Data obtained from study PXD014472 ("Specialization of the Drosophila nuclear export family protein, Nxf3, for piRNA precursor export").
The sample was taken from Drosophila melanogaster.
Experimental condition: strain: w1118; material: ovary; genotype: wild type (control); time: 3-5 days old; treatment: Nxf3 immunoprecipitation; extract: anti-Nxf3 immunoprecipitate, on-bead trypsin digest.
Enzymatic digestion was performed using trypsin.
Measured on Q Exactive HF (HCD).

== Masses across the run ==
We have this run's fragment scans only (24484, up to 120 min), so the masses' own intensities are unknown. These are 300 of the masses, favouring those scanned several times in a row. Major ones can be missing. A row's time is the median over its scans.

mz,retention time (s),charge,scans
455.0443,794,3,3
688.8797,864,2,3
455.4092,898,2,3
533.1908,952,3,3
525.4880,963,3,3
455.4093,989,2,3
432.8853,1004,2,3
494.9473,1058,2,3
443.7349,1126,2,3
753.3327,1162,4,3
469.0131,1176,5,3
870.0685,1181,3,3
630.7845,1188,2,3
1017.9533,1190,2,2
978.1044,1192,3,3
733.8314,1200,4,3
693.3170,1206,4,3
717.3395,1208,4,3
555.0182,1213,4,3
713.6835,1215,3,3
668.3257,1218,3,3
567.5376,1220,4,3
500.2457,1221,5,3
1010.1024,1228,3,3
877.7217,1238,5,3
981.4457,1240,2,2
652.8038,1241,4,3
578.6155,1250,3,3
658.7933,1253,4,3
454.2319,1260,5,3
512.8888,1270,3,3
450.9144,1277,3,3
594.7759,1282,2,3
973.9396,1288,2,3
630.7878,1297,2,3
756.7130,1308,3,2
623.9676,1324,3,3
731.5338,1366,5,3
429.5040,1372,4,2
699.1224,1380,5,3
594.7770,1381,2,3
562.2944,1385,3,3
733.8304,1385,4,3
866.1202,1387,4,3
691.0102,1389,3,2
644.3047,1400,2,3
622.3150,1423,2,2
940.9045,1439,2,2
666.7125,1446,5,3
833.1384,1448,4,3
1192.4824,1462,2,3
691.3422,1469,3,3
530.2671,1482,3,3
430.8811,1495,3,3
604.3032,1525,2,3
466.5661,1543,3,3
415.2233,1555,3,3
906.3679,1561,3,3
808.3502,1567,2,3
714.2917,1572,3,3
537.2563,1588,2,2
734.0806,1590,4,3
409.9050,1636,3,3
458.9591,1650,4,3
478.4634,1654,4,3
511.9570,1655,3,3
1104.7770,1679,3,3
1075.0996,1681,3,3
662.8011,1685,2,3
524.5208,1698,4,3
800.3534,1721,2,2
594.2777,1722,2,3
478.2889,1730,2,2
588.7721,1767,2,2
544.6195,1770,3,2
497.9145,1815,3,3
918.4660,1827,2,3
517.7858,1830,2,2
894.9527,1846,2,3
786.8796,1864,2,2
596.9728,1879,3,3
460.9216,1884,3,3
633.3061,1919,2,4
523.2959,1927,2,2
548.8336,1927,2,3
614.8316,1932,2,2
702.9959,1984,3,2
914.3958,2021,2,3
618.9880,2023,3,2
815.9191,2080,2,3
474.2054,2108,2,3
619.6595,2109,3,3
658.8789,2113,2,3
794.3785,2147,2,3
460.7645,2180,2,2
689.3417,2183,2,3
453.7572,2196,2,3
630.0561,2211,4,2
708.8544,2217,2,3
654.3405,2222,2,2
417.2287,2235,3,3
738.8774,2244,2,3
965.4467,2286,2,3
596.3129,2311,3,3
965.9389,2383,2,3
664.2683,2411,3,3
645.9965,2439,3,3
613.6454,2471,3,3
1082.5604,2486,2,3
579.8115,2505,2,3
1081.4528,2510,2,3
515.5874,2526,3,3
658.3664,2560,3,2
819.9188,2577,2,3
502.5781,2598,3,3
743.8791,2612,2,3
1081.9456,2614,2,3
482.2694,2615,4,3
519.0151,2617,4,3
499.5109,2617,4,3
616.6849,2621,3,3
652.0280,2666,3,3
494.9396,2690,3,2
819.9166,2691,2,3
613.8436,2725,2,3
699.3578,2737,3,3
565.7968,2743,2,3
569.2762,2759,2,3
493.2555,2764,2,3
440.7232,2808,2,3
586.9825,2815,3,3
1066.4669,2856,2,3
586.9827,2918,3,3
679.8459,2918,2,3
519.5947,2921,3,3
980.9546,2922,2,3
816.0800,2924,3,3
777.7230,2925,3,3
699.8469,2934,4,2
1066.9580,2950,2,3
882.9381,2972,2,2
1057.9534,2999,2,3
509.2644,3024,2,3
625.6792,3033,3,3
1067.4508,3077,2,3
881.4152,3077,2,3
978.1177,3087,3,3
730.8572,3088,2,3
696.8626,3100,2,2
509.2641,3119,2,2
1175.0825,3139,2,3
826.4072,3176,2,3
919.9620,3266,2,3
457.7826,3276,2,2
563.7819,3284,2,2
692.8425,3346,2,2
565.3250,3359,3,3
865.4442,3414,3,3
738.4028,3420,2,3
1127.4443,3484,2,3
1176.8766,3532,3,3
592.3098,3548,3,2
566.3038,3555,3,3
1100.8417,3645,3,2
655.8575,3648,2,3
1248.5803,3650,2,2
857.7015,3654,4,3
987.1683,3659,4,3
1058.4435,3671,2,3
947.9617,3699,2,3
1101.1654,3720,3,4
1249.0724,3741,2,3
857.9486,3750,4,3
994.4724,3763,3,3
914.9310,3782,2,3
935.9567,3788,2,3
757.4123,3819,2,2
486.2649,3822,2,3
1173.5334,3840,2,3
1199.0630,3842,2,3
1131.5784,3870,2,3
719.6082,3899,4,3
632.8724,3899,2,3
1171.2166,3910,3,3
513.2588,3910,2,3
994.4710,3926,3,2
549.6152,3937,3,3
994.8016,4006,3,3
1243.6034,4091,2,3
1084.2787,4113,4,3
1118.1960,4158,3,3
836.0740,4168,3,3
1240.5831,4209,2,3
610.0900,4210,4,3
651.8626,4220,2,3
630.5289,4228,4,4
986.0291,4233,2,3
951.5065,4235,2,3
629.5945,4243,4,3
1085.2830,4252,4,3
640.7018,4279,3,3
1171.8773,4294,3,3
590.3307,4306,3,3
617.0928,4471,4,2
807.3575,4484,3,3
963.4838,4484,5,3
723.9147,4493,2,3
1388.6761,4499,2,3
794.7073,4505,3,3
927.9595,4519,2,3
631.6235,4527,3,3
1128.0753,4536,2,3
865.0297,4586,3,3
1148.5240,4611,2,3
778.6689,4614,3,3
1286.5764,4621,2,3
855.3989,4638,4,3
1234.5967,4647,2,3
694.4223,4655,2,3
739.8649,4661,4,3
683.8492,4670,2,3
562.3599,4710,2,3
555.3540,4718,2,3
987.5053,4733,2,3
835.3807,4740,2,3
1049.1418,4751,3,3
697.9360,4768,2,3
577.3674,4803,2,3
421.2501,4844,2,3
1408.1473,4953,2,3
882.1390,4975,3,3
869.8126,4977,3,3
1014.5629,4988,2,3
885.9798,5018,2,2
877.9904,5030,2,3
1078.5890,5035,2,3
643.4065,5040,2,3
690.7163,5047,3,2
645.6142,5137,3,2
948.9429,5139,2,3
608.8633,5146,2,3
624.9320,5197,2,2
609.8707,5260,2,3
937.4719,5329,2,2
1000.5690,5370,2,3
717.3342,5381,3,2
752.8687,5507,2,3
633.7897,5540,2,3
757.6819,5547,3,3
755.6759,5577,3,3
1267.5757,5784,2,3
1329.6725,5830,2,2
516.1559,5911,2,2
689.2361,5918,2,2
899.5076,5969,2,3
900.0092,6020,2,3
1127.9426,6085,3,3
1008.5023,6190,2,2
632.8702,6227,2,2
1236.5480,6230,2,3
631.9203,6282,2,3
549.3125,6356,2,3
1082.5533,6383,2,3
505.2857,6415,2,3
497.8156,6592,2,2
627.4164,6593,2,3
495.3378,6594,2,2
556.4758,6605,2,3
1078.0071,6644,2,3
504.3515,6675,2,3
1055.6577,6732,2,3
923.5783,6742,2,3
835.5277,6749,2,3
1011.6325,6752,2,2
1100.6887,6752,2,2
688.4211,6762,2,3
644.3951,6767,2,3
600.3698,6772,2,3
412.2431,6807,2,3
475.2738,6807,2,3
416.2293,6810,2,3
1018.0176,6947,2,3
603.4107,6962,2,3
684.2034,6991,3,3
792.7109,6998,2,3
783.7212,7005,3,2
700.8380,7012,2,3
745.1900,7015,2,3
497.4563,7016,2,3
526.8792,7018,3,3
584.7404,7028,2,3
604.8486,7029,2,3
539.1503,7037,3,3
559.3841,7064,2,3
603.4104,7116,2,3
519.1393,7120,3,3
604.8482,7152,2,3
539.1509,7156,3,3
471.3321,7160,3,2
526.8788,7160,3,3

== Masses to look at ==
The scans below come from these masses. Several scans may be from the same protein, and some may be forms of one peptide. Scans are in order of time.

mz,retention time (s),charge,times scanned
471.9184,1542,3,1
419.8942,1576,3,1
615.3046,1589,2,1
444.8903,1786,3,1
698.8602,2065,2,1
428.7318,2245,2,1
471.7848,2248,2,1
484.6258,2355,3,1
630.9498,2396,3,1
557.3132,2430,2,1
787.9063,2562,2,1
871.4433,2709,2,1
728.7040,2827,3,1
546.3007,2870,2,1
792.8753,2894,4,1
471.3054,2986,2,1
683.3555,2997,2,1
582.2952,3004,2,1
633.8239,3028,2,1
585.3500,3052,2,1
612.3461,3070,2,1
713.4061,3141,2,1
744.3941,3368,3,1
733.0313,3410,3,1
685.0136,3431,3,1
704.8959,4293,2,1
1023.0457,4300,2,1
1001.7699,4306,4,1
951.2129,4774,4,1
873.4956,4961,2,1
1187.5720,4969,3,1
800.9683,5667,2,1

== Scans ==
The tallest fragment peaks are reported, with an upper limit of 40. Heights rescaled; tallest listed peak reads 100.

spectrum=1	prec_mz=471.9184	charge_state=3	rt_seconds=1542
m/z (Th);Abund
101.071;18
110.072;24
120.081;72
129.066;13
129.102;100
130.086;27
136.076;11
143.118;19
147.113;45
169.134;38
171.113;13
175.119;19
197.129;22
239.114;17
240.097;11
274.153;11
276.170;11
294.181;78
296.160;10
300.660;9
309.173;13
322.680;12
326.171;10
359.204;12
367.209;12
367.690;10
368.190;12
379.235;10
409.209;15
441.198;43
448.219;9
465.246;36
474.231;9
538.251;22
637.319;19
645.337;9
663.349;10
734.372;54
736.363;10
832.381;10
Possible identities: {"QQKPPTPVEDFK": 0.99}
Identified fragments: 101.071 a(1); 120.081 imm F; 129.102 y(1)-H2O; 130.086 y(1)-NH3; 147.113 y(1); 169.134 internal PV-CO; 197.129 internal PV; 239.114 b(2)-H2O; 240.097 b(2)-NH3; 276.170 y(2)-H2O; 294.181 y(2); 296.160 internal PPT; 326.171 internal PVE; 367.209 b(3)-H2O; 367.690 y(6)(2+); 368.190 b(3)-NH3; 409.209 y(3); 441.198 internal PVED; 465.246 b(4)-NH3; 538.251 y(4); 637.319 y(5); 663.349 b(6)-NH3; 734.372 y(6)

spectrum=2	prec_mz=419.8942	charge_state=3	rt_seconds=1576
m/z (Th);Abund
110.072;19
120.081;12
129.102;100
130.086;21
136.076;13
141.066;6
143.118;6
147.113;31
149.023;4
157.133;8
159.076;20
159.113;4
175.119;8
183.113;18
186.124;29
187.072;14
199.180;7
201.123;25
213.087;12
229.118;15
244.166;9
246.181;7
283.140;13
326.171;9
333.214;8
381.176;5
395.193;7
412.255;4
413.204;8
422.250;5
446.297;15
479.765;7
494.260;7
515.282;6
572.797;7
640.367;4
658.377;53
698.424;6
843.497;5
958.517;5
Possible identities: {"LDADGKPDLSVK": 0.99}
Identified fragments: 129.102 y(1)-H2O; 130.086 y(1)-NH3; 147.113 y(1); 201.123 a(2); 229.118 b(2); 246.181 y(2); 326.171 internal PDL; 333.214 y(3); 413.204 internal PDLS; 422.250 y(8)(2+); 446.297 y(4); 479.765 y(9)(2+); 515.282 y(10)(2+); 572.797 y(11)(2+); 640.367 y(6)-H2O; 658.377 y(6); 843.497 y(8); 958.517 y(9)

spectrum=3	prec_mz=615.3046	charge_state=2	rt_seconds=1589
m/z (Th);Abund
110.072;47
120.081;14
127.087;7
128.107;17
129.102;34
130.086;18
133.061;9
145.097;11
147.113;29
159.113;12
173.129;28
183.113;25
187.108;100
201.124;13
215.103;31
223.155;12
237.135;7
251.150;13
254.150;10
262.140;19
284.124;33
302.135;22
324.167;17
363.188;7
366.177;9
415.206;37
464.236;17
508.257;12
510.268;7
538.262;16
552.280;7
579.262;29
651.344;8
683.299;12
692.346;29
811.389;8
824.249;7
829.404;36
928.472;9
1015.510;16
Possible identities: {"DVSVHIDTTDK": 0.99}
Identified fragments: 110.072 imm H; 129.102 y(1)-H2O; 130.086 y(1)-NH3; 147.113 y(1); 187.108 a(2); 215.103 b(2); 223.155 internal HI-CO; 237.135 internal VH; 251.150 internal HI; 262.140 y(2); 284.124 b(3)-H2O; 302.135 b(3); 324.167 internal SVH; 363.188 y(3); 366.177 internal HID; 415.206 y(7)(2+); 464.236 y(4); 508.257 y(9)(2+); 510.268 a(5); 538.262 b(5); 579.262 y(5); 651.344 b(6); 692.346 y(6); 811.389 y(7)-H2O; 829.404 y(7); 928.472 y(8); 1015.510 y(9)

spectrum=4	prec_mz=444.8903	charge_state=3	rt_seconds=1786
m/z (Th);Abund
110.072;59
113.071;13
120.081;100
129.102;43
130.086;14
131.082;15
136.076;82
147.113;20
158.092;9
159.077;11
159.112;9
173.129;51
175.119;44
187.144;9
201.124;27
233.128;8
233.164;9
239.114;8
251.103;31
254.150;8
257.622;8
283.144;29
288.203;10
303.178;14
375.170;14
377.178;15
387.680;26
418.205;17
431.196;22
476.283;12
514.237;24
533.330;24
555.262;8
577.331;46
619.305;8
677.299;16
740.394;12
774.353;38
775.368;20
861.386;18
Possible identities: {"GTLSLSPYHSDR": 0.99}
Identified fragments: 110.072 imm H; 131.082 a(2); 136.076 imm Y; 158.092 y(1)-NH3; 159.077 b(2); 173.129 internal LS-CO; 175.119 y(1); 201.124 internal LS; 254.150 b(3)-H2O; 257.622 y(4)(2+); 377.178 y(3); 387.680 y(6)(2+); 431.196 y(7)(2+); 514.237 y(4); 677.299 y(5); 774.353 y(6); 861.386 y(7)

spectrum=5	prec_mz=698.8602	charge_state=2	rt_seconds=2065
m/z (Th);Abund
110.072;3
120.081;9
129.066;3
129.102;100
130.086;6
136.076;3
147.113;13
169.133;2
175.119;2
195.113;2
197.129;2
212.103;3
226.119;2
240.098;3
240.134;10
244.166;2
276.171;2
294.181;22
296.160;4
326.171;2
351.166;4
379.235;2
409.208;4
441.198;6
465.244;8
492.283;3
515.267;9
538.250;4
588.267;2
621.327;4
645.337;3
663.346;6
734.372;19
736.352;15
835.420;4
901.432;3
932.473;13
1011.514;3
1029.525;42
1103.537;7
Relative to scan 1, the neutral mass is about 17.03 Da lighter. Recurring here: scan 1's y(1), y(2), y(3), y(4) and y(6).
Possible identities: {"(-17.03)-QQKPPTPVEDFK": 0.99}
Identified fragments: 120.081 imm F; 129.102 y(1)-H2O; 130.086 y(1)-NH3; 147.113 y(1); 169.133 internal PV-CO; 195.113 internal PP; 197.129 internal PV; 212.103 a(2); 240.098 b(2); 276.171 y(2)-H2O; 294.181 y(2); 296.160 internal PPT; 326.171 internal PVE; 351.166 b(3)-NH3; 409.208 y(3); 441.198 internal PVED; 465.244 b(4); 492.283 internal PPTPV; 515.267 y(9)(2+); 538.250 y(4); 588.267 internal PVEDF; 621.327 internal PPTPVE; 645.337 b(6)-H2O; 663.346 b(6); 734.372 y(6); 835.420 y(7); 932.473 y(8); 1011.514 y(9)-H2O; 1029.525 y(9); 1103.537 b(10)

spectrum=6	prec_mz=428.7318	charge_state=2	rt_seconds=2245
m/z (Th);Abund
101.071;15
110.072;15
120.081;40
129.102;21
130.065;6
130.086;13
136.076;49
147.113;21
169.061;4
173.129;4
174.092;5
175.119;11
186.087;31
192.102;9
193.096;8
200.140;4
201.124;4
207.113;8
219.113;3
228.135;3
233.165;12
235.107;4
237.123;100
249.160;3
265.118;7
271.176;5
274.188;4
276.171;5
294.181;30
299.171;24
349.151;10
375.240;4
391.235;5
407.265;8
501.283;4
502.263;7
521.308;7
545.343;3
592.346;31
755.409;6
Possible identities: {"TYANLFK": 0.99}
Identified fragments: 120.081 imm F; 129.102 y(1)-H2O; 130.086 y(1)-NH3; 136.076 imm Y; 147.113 y(1); 186.087 internal AN; 200.140 internal NL-CO; 207.113 internal YA-CO; 228.135 internal NL; 235.107 internal YA; 237.123 a(2); 265.118 b(2); 276.171 y(2)-H2O; 294.181 y(2); 299.171 internal ANL; 349.151 internal YAN; 407.265 y(3); 521.308 y(4); 592.346 y(5); 755.409 y(6)

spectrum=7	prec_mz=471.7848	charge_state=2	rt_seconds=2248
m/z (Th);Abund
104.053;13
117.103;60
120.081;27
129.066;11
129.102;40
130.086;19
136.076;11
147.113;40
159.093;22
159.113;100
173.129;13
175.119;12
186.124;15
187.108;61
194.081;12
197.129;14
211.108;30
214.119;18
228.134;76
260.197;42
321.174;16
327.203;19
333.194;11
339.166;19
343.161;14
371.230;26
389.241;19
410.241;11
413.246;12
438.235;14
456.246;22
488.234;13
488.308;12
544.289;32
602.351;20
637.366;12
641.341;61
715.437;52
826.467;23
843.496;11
Possible identities: {"VQLNVELK": 0.99}
Identified fragments: 129.102 y(1)-H2O; 130.086 y(1)-NH3; 147.113 y(1); 211.108 b(2)-NH3; 228.134 b(2); 260.197 y(2); 327.203 internal LNV; 343.161 internal NVE; 371.230 y(3)-H2O; 389.241 y(3); 413.246 y(7)-H2O(2+); 438.235 b(4)-NH3; 456.246 internal LNVE; 488.308 y(4); 602.351 y(5); 715.437 y(6); 826.467 y(7)-NH3; 843.496 y(7)

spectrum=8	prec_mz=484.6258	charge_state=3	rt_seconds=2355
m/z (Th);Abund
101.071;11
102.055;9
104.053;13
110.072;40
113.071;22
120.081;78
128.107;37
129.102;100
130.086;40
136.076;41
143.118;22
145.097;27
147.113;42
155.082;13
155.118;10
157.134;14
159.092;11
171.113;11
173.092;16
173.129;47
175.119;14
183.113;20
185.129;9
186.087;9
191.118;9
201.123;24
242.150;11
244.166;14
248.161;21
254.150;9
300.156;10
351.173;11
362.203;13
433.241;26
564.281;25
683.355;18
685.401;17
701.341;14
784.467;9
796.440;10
Possible identities: {"VGIAIDVVGQAGKPK": 0.90}
Identified fragments: 101.071 imm Q; 129.102 a(2); 130.086 y(1)-NH3; 147.113 y(1); 242.150 y(5)-NH3(2+); 244.166 y(2); 300.156 internal AID; 685.401 y(7); 784.467 y(8)

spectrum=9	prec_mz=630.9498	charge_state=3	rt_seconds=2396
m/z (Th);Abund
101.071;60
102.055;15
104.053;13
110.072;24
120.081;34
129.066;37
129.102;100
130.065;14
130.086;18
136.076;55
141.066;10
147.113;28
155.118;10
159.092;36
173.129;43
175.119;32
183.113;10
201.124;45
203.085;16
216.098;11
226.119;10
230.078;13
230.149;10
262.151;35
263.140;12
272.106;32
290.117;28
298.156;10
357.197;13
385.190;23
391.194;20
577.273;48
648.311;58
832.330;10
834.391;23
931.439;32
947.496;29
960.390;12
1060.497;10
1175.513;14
Possible identities: {"GAGGDETKDEPWAWESR": 0.99}
Identified fragments: 101.071 a(2); 102.055 imm E; 129.066 b(2); 159.092 imm W; 175.119 y(1); 230.078 internal GGD; 262.151 y(2); 391.194 y(3); 577.273 y(4); 648.311 y(5); 834.391 y(6); 931.439 y(7); 960.390 b(10); 1175.513 y(9)

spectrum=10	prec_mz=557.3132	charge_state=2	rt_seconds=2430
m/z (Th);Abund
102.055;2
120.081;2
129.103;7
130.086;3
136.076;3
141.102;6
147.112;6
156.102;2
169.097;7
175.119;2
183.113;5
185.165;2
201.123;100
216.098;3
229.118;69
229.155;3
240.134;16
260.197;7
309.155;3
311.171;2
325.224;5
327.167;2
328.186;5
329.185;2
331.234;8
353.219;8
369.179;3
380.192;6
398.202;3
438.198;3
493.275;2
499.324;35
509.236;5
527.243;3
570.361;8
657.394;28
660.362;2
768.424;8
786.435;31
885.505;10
Possible identities: {"LN(+0.98)VEEKKPR": 0.80}
Identified fragments: 102.055 imm E; 175.119 y(1); 201.123 a(2); 229.118 b(2); 328.186 b(3); 657.394 y(5); 768.424 y(6)-H2O; 786.435 y(6); 885.505 y(7)

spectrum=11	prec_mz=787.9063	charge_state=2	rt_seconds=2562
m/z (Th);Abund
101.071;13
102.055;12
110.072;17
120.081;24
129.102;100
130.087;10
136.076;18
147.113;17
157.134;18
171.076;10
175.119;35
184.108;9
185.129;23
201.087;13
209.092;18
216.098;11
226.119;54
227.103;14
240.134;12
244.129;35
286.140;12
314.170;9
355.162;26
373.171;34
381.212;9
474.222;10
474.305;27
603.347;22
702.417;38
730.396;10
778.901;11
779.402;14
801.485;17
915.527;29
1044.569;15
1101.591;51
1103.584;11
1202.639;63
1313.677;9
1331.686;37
Possible identities: {"DKETGENVVESIVR": 0.99}
Identified fragments: 102.055 imm E; 175.119 y(1); 226.119 b(2)-H2O; 227.103 b(2)-NH3; 244.129 b(2); 355.162 b(3)-H2O; 373.171 b(3); 474.222 b(4); 474.305 y(4); 603.347 y(5); 702.417 y(6); 730.396 y(13)(2+); 778.901 precursor-H2O(2+); 779.402 precursor-H2O(2+)+i; 801.485 y(7); 915.527 y(8); 1044.569 y(9); 1101.591 y(10); 1202.639 y(11); 1313.677 y(12)-H2O; 1331.686 y(12)

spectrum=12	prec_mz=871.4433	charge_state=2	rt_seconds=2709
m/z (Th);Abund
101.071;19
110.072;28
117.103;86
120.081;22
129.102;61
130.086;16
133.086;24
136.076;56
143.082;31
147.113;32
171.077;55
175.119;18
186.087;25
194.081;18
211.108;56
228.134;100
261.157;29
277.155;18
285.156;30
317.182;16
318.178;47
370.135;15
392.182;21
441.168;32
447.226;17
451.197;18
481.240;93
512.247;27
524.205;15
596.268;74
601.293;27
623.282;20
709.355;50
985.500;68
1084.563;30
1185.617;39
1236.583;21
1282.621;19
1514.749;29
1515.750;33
Possible identities: {"VQGSNATVLYIDYGNK": 0.99}
Identified fragments: 101.071 imm Q; 129.102 y(1)-H2O; 130.086 y(1)-NH3; 136.076 imm Y; 147.113 y(1); 186.087 internal QG; 211.108 b(2)-NH3; 228.134 b(2); 261.157 y(2); 277.155 internal LY; 285.156 b(3); 318.178 y(3); 392.182 internal YID; 481.240 y(4); 596.268 y(5); 709.355 y(6); 985.500 y(8); 1084.563 y(9); 1185.617 y(10); 1514.749 y(14); 1515.750 y(14)+i

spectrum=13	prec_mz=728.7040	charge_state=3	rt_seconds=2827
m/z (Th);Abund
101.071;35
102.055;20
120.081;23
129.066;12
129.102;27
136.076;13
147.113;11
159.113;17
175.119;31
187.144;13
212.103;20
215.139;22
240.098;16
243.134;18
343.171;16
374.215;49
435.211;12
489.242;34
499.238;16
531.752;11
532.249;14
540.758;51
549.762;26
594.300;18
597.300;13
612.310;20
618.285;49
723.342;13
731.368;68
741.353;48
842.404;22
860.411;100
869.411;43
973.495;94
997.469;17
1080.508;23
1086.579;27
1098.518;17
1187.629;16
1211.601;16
Possible identities: {"EGRPTAEQQTLIELEDQAR": 0.99}
Identified fragments: 101.071 imm Q; 102.055 a(1); 175.119 y(1); 187.144 internal TL-CO; 212.103 b(4)-NH3(2+); 215.139 internal TL; 243.134 internal IE; 343.171 b(3); 374.215 y(3); 435.211 b(8)(2+); 489.242 y(4); 499.238 b(9)(2+); 540.758 b(10)-H2O(2+); 549.762 b(10)(2+); 594.300 b(6)-H2O; 597.300 b(11)-H2O(2+); 612.310 b(6); 618.285 y(5); 723.342 b(7)-H2O; 731.368 y(6); 741.353 b(7); 842.404 y(7)-H2O; 860.411 y(7); 869.411 b(8); 973.495 y(8); 997.469 b(9); 1080.508 b(10)-H2O; 1086.579 y(9); 1098.518 b(10); 1187.629 y(10); 1211.601 b(11)

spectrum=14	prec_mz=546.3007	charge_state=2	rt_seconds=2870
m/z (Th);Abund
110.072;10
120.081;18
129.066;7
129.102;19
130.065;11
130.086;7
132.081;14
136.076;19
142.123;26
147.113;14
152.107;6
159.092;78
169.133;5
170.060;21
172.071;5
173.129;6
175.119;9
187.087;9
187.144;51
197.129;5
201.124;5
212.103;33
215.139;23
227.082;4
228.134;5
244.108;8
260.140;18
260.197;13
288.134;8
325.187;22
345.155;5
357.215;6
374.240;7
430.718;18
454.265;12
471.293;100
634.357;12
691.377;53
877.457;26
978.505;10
Possible identities: not identified

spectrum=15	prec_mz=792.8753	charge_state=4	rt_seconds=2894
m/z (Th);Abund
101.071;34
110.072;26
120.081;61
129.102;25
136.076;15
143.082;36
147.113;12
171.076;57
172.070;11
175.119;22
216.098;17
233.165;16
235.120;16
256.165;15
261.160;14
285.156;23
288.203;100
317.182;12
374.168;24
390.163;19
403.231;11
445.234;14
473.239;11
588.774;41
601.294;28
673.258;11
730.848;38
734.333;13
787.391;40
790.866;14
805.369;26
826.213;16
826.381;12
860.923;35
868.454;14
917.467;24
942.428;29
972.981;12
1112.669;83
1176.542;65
Possible identities: {"SSNTQQFGDNQQLFLGNIPHHASEDDLR": 0.90}
Identified fragments: 101.071 imm Q; 110.072 imm H; 120.081 imm F; 172.070 internal GN; 175.119 y(1); 216.098 internal NT; 233.165 internal LF-CO; 235.120 internal PH; 261.160 internal LF; 285.156 internal LGN; 288.203 y(2); 390.163 b(4); 403.231 y(3); 588.774 y(10)(2+); 730.848 y(13)(2+); 734.333 y(6); 787.391 y(14)(2+); 805.369 y(7); 860.923 y(15)(2+); 917.467 y(16)(2+); 942.428 y(8); 972.981 y(17)-NH3(2+); 1176.542 y(10)

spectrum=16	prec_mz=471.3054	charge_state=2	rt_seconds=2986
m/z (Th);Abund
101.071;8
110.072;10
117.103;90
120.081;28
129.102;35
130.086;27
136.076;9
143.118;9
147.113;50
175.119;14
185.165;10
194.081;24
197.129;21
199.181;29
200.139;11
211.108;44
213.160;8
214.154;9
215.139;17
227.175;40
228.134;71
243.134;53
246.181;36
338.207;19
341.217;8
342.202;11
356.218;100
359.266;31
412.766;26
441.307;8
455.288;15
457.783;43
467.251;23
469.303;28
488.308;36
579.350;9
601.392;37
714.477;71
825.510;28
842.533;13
Possible identities: {"VQLIELVK": 0.99}
Identified fragments: 101.071 imm Q; 129.102 y(1)-H2O; 130.086 y(1)-NH3; 147.113 y(1); 185.165 internal LV-CO; 199.181 internal LI-CO; 200.139 a(2); 211.108 b(2)-NH3; 213.160 internal LV; 215.139 internal IE-CO; 227.175 internal LI; 228.134 b(2); 243.134 internal IE; 246.181 y(2); 338.207 internal LIE-H2O; 341.217 b(3); 342.202 internal ELV; 356.218 internal LIE; 359.266 y(3); 412.766 y(7)-H2O(2+); 455.288 internal IELV; 469.303 internal LIEL; 488.308 y(4); 601.392 y(5); 714.477 y(6); 825.510 y(7)-NH3; 842.533 y(7)

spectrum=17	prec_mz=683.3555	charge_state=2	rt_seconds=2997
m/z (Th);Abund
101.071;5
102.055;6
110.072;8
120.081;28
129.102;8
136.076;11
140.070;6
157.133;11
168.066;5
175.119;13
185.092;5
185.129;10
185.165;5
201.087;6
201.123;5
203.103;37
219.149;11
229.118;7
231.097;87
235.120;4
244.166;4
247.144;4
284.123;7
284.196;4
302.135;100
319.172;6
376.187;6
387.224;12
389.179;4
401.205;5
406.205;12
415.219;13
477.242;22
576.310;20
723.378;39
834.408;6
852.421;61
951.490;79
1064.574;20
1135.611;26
Possible identities: {"TEAIVEFVASGSR": 0.99}
Identified fragments: 102.055 imm E; 120.081 imm F; 157.133 internal AI-CO; 175.119 y(1); 185.129 internal AI; 201.087 internal EA; 201.123 internal VE-CO; 203.103 a(2); 219.149 internal FV-CO; 229.118 internal VE; 231.097 b(2); 247.144 internal FV; 284.123 b(3)-H2O; 284.196 internal AIV; 302.135 b(3); 319.172 y(3); 376.187 internal VEF; 387.224 a(4); 389.179 y(4)-NH3; 406.205 y(4); 415.219 b(4); 477.242 y(5); 576.310 y(6); 723.378 y(7); 834.408 y(8)-H2O; 852.421 y(8); 951.490 y(9); 1064.574 y(10); 1135.611 y(11)

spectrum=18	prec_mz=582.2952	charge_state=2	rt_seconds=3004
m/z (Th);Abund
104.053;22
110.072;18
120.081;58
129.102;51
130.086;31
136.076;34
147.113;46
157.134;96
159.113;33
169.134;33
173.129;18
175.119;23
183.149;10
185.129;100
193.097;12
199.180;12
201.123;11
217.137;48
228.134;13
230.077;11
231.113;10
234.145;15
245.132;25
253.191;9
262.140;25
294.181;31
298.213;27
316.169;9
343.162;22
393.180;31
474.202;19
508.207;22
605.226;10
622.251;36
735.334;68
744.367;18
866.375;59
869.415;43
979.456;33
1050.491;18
Possible identities: {"LALMLNDMDK": 0.99}
Identified fragments: 104.053 imm M; 129.102 y(1)-H2O; 130.086 y(1)-NH3; 147.113 y(1); 157.134 a(2); 185.129 b(2); 217.137 internal LM-CO; 228.134 internal LN; 230.077 internal ND; 245.132 internal LM; 262.140 y(2); 298.213 b(3); 316.169 internal ALM; 343.162 internal LND; 393.180 y(3); 474.202 internal MLND; 508.207 y(4); 605.226 y(5)-NH3; 622.251 y(5); 735.334 y(6); 866.375 y(7); 979.456 y(8); 1050.491 y(9)

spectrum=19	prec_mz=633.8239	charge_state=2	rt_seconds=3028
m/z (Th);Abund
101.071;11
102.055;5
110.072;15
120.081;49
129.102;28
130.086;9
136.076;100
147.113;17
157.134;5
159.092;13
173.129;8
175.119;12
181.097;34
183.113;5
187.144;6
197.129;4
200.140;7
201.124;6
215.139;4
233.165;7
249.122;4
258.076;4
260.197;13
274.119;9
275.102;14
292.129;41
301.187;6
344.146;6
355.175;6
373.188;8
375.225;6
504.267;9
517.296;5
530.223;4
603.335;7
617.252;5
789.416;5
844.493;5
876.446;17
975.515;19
Possible identities: {"YQVSWVEDIK": 0.99}
Identified fragments: 101.071 imm Q; 102.055 imm E; 129.102 y(1)-H2O; 130.086 y(1)-NH3; 136.076 imm Y; 147.113 y(1); 159.092 imm W; 260.197 y(2); 274.119 b(2)-H2O; 275.102 b(2)-NH3; 292.129 b(2); 344.146 internal VED; 373.188 b(3)-H2O; 375.225 y(3); 504.267 y(4); 530.223 internal WVED; 603.335 y(5); 789.416 y(6); 876.446 y(7); 975.515 y(8)

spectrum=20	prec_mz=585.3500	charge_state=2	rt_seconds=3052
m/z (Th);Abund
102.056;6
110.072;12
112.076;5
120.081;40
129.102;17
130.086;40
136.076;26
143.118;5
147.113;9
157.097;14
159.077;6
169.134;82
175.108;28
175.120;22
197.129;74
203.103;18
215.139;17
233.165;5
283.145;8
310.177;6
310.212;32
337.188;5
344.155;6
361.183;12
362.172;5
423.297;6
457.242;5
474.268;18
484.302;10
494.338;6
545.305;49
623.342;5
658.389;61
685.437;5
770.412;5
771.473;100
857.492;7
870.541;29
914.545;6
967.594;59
Possible identities: {"TTPVLLAIGER": 0.99}
Identified fragments: 102.056 imm E; 169.134 internal PV-CO; 175.108 a(2); 175.120 y(1); 197.129 internal PV; 203.103 b(2); 310.212 internal PVL; 344.155 y(3)-NH3; 361.183 y(3); 423.297 internal PVLL; 457.242 y(4)-NH3; 474.268 y(4); 484.302 y(9)(2+); 545.305 y(5); 658.389 y(6); 771.473 y(7); 870.541 y(8); 967.594 y(9)

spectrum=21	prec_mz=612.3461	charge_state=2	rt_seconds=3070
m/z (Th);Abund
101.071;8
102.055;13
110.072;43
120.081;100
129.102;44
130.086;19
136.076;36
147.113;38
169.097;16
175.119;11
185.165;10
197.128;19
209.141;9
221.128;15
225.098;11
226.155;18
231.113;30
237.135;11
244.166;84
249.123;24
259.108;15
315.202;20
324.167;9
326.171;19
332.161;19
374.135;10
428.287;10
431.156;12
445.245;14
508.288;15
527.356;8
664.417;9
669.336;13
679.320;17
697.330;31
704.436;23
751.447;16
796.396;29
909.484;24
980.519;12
Possible identities: {"(-17.03)-QITFSHVLAPK": 0.99}
Identified fragments: 101.071 imm Q; 110.072 imm H; 120.081 imm F; 129.102 y(1)-H2O; 130.086 y(1)-NH3; 147.113 y(1); 169.097 internal AP; 197.128 a(2); 209.141 internal HV-CO; 221.128 internal TF-CO; 225.098 internal SH; 226.155 y(2)-H2O; 231.113 internal TF-H2O; 237.135 internal HV; 244.166 y(2); 249.123 internal TF; 315.202 y(3); 324.167 internal SHV; 326.171 b(3); 428.287 y(4); 527.356 y(5); 664.417 y(6); 669.336 a(6); 679.320 b(6)-H2O; 697.330 b(6); 751.447 y(7); 796.396 b(7); 909.484 b(8); 980.519 b(9)

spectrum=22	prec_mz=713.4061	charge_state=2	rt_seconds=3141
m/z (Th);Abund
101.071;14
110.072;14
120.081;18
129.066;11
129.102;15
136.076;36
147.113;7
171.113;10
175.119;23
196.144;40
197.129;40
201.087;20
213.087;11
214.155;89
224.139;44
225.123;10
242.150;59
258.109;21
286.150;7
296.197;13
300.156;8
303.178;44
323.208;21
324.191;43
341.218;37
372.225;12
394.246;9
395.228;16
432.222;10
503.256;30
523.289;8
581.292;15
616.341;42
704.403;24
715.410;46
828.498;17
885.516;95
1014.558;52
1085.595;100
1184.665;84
Possible identities: {"QLVAEGLVLAEQR": 0.99}
Identified fragments: 101.071 a(1); 171.113 internal VA; 175.119 y(1); 201.087 internal AE; 214.155 a(2); 224.139 b(2)-H2O; 225.123 b(2)-NH3; 242.150 b(2); 258.109 internal EQ; 286.150 y(2)-NH3; 300.156 internal VAE; 303.178 y(2); 323.208 b(3)-H2O; 324.191 b(3)-NH3; 341.218 b(3); 394.246 b(4)-H2O; 395.228 b(4)-NH3; 432.222 y(3); 503.256 y(4); 523.289 b(5)-H2O; 581.292 b(6)-NH3; 616.341 y(5); 704.403 precursor-H2O(2+); 715.410 y(6); 828.498 y(7); 885.516 y(8); 1014.558 y(9); 1085.595 y(10); 1184.665 y(11)

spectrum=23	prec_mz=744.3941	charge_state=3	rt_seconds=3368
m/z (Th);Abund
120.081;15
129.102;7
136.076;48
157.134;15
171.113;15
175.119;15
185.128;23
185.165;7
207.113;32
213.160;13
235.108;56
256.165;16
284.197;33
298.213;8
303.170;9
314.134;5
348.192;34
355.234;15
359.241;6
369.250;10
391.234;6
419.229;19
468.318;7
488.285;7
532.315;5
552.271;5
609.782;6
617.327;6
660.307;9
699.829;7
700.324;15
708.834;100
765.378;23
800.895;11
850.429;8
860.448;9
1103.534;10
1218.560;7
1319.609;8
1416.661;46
Possible identities: {"YALALVALPTDNEDKEEALR": 0.99}
Identified fragments: 136.076 imm Y; 157.134 internal AL-CO; 171.113 internal VA; 175.119 y(1); 185.128 internal AL; 185.165 internal LV-CO; 207.113 a(2); 213.160 internal LV; 235.108 b(2); 256.165 internal ALA; 284.197 internal ALV; 298.213 internal LAL; 314.134 internal PTD; 348.192 b(3); 355.234 internal ALVA; 359.241 y(3); 369.250 internal ALAL; 391.234 a(4); 419.229 b(4); 488.285 y(4); 532.315 b(5); 552.271 y(9)(2+); 609.782 y(10)(2+); 617.327 y(5); 660.307 y(11)(2+); 699.829 y(12)-H2O(2+); 700.324 y(12)-NH3(2+); 708.834 y(12)(2+); 765.378 y(13)(2+); 800.895 y(14)(2+); 850.429 y(15)(2+); 860.448 y(7); 1103.534 y(9); 1218.560 y(10); 1319.609 y(11); 1416.661 y(12)

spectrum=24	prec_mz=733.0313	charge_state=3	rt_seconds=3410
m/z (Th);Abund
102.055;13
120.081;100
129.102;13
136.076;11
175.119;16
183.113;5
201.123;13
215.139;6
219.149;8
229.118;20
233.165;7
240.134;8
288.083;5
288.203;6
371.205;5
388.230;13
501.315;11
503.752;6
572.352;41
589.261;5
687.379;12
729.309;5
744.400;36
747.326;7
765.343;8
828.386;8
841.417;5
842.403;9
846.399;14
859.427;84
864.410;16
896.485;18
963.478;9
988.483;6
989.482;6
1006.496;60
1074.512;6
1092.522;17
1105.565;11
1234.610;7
Possible identities: {"EKDFSGTVVEVFN(+0.98)GDAINVR": 0.99}
Identified fragments: 102.055 a(1); 120.081 imm F; 175.119 y(1); 183.113 internal TV-H2O; 201.123 internal TV; 229.118 internal VE; 240.134 b(2)-H2O; 288.083 internal N(+0.98)GD; 371.205 y(3)-NH3; 388.230 y(3); 501.315 y(4); 503.752 y(9)(2+); 572.352 y(5); 589.261 b(5)-H2O; 687.379 y(6); 744.400 y(7); 747.326 b(7)-H2O; 765.343 b(7); 841.417 y(8)-H2O; 842.403 y(8)-NH3; 846.399 b(8)-H2O; 859.427 y(8); 864.410 b(8); 963.478 b(9); 988.483 y(9)-H2O; 989.482 y(9)-H2O+i; 1006.496 y(9); 1074.512 b(10)-H2O; 1092.522 b(10); 1105.565 y(10); 1234.610 y(11)

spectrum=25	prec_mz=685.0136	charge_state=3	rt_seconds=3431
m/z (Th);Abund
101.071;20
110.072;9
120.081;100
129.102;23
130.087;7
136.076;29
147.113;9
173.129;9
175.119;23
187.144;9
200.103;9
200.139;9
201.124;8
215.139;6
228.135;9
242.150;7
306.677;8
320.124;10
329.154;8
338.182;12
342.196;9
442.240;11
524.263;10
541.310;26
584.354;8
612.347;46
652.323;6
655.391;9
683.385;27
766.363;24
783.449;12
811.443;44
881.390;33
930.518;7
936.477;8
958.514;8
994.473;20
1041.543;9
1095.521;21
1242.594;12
Possible identities: {"RGDLVAAQFTLDNQWYR": 0.99}
Identified fragments: 101.071 imm Q; 120.081 imm F; 136.076 imm Y; 175.119 y(1); 187.144 internal TL-CO; 200.103 internal AQ; 215.139 internal TL; 242.150 internal VAA; 306.677 b(6)(2+); 329.154 b(3); 338.182 y(2); 342.196 b(7)(2+); 442.240 b(4); 524.263 y(3); 541.310 b(5); 584.354 a(6); 612.347 b(6); 652.323 y(4); 655.391 a(7); 683.385 b(7); 766.363 y(5); 783.449 a(8); 811.443 b(8); 881.390 y(6); 930.518 a(9); 958.514 b(9); 994.473 y(7); 1041.543 b(10)-H2O; 1095.521 y(8); 1242.594 y(9)

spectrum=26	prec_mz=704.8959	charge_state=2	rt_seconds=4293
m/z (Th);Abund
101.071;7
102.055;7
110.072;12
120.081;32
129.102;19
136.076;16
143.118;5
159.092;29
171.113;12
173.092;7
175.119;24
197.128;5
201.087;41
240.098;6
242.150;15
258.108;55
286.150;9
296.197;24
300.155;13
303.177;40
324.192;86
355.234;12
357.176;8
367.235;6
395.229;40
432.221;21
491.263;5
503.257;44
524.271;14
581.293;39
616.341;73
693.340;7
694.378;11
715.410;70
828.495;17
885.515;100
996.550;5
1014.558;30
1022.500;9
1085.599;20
Against scan 22, the neutral mass is about 17.02 Da lighter. Recurring here: scan 22's y(3), y(4), y(5), y(6), y(7), y(8), y(9) and y(10). Shifted by that mass: scan 22's b(3) to 324.192.
Possible identities: {"(-17.03)-QLVAEGLVLAEQR": 0.99}
Identified fragments: 101.071 imm Q; 102.055 imm E; 143.118 internal VA-CO; 171.113 internal VA; 173.092 internal AE-CO; 175.119 y(1); 197.128 a(2); 201.087 internal AE; 240.098 internal EQ-H2O; 258.108 internal EQ; 286.150 y(2)-NH3; 296.197 a(3); 300.155 internal VAE; 303.177 y(2); 324.192 b(3); 357.176 internal VAEG; 367.235 a(4); 395.229 b(4); 432.221 y(3); 503.257 y(4); 524.271 b(5); 581.293 b(6); 616.341 y(5); 694.378 b(7); 715.410 y(6); 828.495 y(7); 885.515 y(8); 996.550 y(9)-H2O; 1014.558 y(9); 1085.599 y(10)

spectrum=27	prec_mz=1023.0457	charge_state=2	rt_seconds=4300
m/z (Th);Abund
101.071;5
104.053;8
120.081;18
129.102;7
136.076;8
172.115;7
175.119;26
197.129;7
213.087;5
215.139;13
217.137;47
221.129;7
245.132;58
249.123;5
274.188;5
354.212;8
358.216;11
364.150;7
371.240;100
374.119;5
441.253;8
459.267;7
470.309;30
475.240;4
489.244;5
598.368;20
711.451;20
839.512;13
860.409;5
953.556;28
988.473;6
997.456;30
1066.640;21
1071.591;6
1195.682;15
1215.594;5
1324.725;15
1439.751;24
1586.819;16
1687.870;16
Possible identities: {"MLITFDEELNQLQVPVR": 0.99}
Identified fragments: 101.071 imm Q; 104.053 imm M; 120.081 imm F; 175.119 y(1); 197.129 internal VP; 215.139 internal IT; 217.137 a(2); 221.129 internal TF-CO; 245.132 b(2); 249.123 internal TF; 274.188 y(2); 354.212 y(3)-NH3; 358.216 b(3); 364.150 internal TFD; 371.240 y(3); 374.119 internal DEE; 441.253 b(4)-H2O; 459.267 b(4); 470.309 y(4); 598.368 y(5); 711.451 y(6); 839.512 y(7); 953.556 y(8); 1066.640 y(9); 1195.682 y(10); 1324.725 y(11); 1439.751 y(12); 1586.819 y(13); 1687.870 y(14)

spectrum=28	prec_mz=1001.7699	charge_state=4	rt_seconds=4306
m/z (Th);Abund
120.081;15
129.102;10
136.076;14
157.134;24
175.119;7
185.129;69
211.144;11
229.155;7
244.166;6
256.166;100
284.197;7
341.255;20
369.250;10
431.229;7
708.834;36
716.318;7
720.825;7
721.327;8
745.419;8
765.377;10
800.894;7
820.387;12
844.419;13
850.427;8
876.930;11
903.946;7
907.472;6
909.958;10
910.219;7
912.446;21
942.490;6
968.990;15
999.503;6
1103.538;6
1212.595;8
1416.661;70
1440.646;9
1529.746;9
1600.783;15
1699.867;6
Against scan 23, the neutral mass is about 1772.89 Da heavier. The peaks in common include that scan's y(1), y(9), y(12), y(12)(2+), y(13)(2+), y(14)(2+) and y(15)(2+).
Possible identities: {"LAALPPAFSSEKPYATEYALALVALPTDNEDKEEALR": 0.90}
Identified fragments: 120.081 imm F; 136.076 imm Y; 157.134 a(2); 175.119 y(1); 185.129 b(2); 211.144 internal LP; 256.166 b(3); 284.197 internal ALV; 341.255 a(4); 369.250 b(4); 708.834 y(12)(2+); 745.419 y(6); 765.377 y(13)(2+); 800.894 y(14)(2+); 850.427 y(15)(2+); 942.490 y(17)(2+); 968.990 b(18)(2+); 1103.538 y(9); 1416.661 y(12); 1529.746 y(13); 1600.783 y(14)

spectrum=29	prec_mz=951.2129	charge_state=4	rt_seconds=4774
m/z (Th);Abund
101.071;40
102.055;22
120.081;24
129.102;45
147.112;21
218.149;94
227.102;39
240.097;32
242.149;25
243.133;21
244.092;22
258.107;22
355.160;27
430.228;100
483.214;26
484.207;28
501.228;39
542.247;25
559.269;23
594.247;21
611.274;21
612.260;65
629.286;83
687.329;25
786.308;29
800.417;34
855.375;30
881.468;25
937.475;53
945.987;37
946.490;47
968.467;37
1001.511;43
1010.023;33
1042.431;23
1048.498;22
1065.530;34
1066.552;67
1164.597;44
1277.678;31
Possible identities: {"DKEQQPELSDEDQQLQEELELLVQHLQEPDAK": 0.99}
Identified fragments: 101.071 imm Q; 102.055 imm E; 129.102 y(1)-H2O; 147.112 y(1); 218.149 y(2); 227.102 b(2)-NH3; 240.097 internal EQ-H2O; 242.149 internal QL; 243.133 internal EL; 244.092 internal DQ; 258.107 internal EQ; 355.160 b(3)-H2O; 430.228 y(4); 483.214 b(4)-H2O; 484.207 b(4)-NH3; 501.228 b(4); 542.247 y(5)-NH3; 559.269 y(5); 611.274 b(5)-H2O; 612.260 b(5)-NH3; 629.286 b(5); 687.329 y(6); 800.417 y(7); 855.375 b(7); 881.468 y(15)(2+); 937.475 y(8); 945.987 y(16)(2+); 946.490 y(16)(2+)+i; 968.467 b(8); 1001.511 y(17)-NH3(2+); 1010.023 y(17)(2+); 1048.498 y(9)-NH3; 1065.530 y(9); 1066.552 y(18)(2+); 1164.597 y(10); 1277.678 y(11)

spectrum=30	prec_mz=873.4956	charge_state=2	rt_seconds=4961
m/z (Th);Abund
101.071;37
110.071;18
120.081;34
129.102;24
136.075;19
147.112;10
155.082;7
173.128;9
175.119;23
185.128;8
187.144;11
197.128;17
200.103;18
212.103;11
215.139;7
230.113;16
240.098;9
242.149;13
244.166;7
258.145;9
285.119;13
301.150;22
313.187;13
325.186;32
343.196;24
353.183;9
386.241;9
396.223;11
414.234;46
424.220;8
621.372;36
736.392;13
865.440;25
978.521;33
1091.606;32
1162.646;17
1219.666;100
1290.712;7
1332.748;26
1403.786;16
Possible identities: {"LTQAIGALIEDFSLVR": 0.99}
Identified fragments: 101.071 imm Q; 120.081 imm F; 175.119 y(1); 185.128 internal AI; 187.144 a(2); 197.128 b(2)-H2O; 200.103 internal QA; 212.103 internal TQ-H2O; 215.139 b(2); 230.113 internal TQ; 242.149 internal AIG; 301.150 internal TQA; 313.187 internal QAI; 325.186 b(3)-H2O; 343.196 b(3); 386.241 a(4); 396.223 b(4)-H2O; 414.234 b(4); 621.372 y(5); 736.392 y(6); 865.440 y(7); 978.521 y(8); 1091.606 y(9); 1162.646 y(10); 1219.666 y(11); 1332.748 y(12); 1403.786 y(13)

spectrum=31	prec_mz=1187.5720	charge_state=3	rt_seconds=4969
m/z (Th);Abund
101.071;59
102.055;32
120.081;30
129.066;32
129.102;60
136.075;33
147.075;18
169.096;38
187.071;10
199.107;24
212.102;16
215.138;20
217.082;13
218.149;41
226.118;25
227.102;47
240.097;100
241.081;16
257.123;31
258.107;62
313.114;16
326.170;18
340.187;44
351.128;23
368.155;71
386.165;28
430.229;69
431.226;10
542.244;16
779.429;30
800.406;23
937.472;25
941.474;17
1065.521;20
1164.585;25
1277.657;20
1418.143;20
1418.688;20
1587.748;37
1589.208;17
Possible identities: {"EQQPELSDEDQQLQ(+0.98)EELELLVQHLQEPDAK picked at isotope +1": 0.45, "EQQPELSDEDQ(+0.98)QLQEELELLVQHLQEPDAK picked at isotope +1": 0.45}
Identified fragments for the first candidate: 101.071 imm Q; 102.055 a(1); 129.102 y(1)-H2O; 187.071 internal DA; 199.107 internal PE-CO; 218.149 y(2); 226.118 internal QP; 227.102 internal PE; 240.097 b(2)-H2O; 241.081 b(2)-NH3; 257.123 internal QQ; 258.107 b(2); 340.187 internal PEL; 368.155 b(3)-H2O; 386.165 b(3); 430.229 y(4); 542.244 y(5)-NH3; 800.406 y(7); 937.472 y(8); 1065.521 y(9); 1164.585 y(10); 1277.657 y(11); 1587.748 y(27)(2+)

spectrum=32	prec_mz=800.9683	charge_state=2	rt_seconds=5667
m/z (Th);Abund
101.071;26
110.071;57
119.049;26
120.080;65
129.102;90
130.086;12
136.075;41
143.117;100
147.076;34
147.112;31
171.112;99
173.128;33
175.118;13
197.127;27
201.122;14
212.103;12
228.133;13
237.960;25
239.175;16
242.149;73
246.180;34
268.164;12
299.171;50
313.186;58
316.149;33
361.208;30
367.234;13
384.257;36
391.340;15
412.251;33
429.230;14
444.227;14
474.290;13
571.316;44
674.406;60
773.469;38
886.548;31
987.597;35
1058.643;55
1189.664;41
Possible identities: {"AVAGLMATLVSLLDVK": 0.99}
Identified fragments: 129.102 y(1)-H2O; 130.086 y(1)-NH3; 143.117 a(2); 147.112 y(1); 171.112 b(2); 173.128 internal SL-CO; 201.122 internal SL; 228.133 internal VAG; 242.149 b(3); 246.180 y(2); 299.171 b(4); 361.208 y(3); 384.257 a(5); 412.251 b(5); 429.230 internal SLLD; 474.290 y(4); 674.406 y(6); 773.469 y(7); 886.548 y(8); 987.597 y(9); 1058.643 y(10); 1189.664 y(11)

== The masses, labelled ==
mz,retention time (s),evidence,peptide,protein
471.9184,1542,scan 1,QQKPPTPVEDFK,rin
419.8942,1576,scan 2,LDADGKPDLSVK,Tudor-SN
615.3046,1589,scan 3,DVSVHIDTTDK,Tudor-SN
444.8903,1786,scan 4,GTLSLSPYHSDR,Rpn1
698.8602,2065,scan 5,(-17.03)-QQKPPTPVEDFK,rin
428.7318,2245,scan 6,TYANLFK,rin
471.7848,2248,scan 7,VQLNVELK,Tudor-SN
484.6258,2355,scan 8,VGIAIDVVGQAGKPK,Rpn1
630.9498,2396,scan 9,GAGGDETKDEPWAWESR,Tudor-SN
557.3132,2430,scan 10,LN(+0.98)VEEKKPR (uncertain),"rin, if the peptide is right"
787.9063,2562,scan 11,DKETGENVVESIVR,Tudor-SN
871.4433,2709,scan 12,VQGSNATVLYIDYGNK,Tudor-SN
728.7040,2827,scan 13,EGRPTAEQQTLIELEDQAR,Tudor-SN
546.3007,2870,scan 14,unlabelled,-
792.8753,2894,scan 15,SSNTQQFGDNQQLFLGNIPHHASEDDLR,rin
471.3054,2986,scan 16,VQLIELVK,Rpn1
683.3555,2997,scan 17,TEAIVEFVASGSR,Tudor-SN
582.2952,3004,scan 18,LALMLNDMDK,Rpn1
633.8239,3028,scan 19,YQVSWVEDIK,Tapdelta
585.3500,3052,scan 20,TTPVLLAIGER,Rpn1
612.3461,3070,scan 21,(-17.03)-QITFSHVLAPK,Tudor-SN
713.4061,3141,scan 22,QLVAEGLVLAEQR,Tudor-SN
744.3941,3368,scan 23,YALALVALPTDNEDKEEALR,Tudor-SN
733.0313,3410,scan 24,EKDFSGTVVEVFN(+0.98)GDAINVR,Tudor-SN
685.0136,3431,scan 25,RGDLVAAQFTLDNQWYR,Tudor-SN
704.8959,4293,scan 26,(-17.03)-QLVAEGLVLAEQR,Tudor-SN
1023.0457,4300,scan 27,MLITFDEELNQLQVPVR,Rpn1
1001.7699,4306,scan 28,LAALPPAFSSEKPYATEYALALVALPTDNEDKEEALR,Tudor-SN
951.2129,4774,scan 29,DKEQQPELSDEDQQLQEELELLVQHLQEPDAK,Rpn1
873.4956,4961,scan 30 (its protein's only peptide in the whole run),LTQAIGALIEDFSLVR,NEST:bs33f03 (rests on one peptide)
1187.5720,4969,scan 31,EQQPELSDEDQQLQ(+0.98)EELELLVQHLQEPDAK picked at isotope +1 (uncertain),Rpn1
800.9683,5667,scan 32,AVAGLMATLVSLLDVK,Rpn1

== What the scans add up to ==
- Scans 1, 5, 6 and 15: 3 peptides of Rasputin (rin, Q9NH72). These scans cover residues 350-361, 384-390 and 483-510 of its 690 residues. Scan 10 may belong here too.
- Scans 2, 3, 7, 9, 11, 12, 13, 17, 21, 22, 23, 24, 25, 26 and 28: 14 peptides of Staphylococcal nuclease domain-containing protein 1 (Tudor-SN, Q9W0S7). These scans cover residues 52-62, 68-84, 118-131, 140-158, 235-246, 345-364, 537-549, 605-615, 752-768, 774-789, 797-833, 844-851 and 873-885 of its 926 residues.
- Scans 4, 8, 16, 18, 20, 27, 29, 31 and 32: 9 peptides of 26S proteasome non-ATPase regulatory subunit 2 (Rpn1, Q9VW54). These scans cover residues 36-67, 178-185, 264-273, 785-796, 803-818, 840-871 and 880-890 of its 919 residues.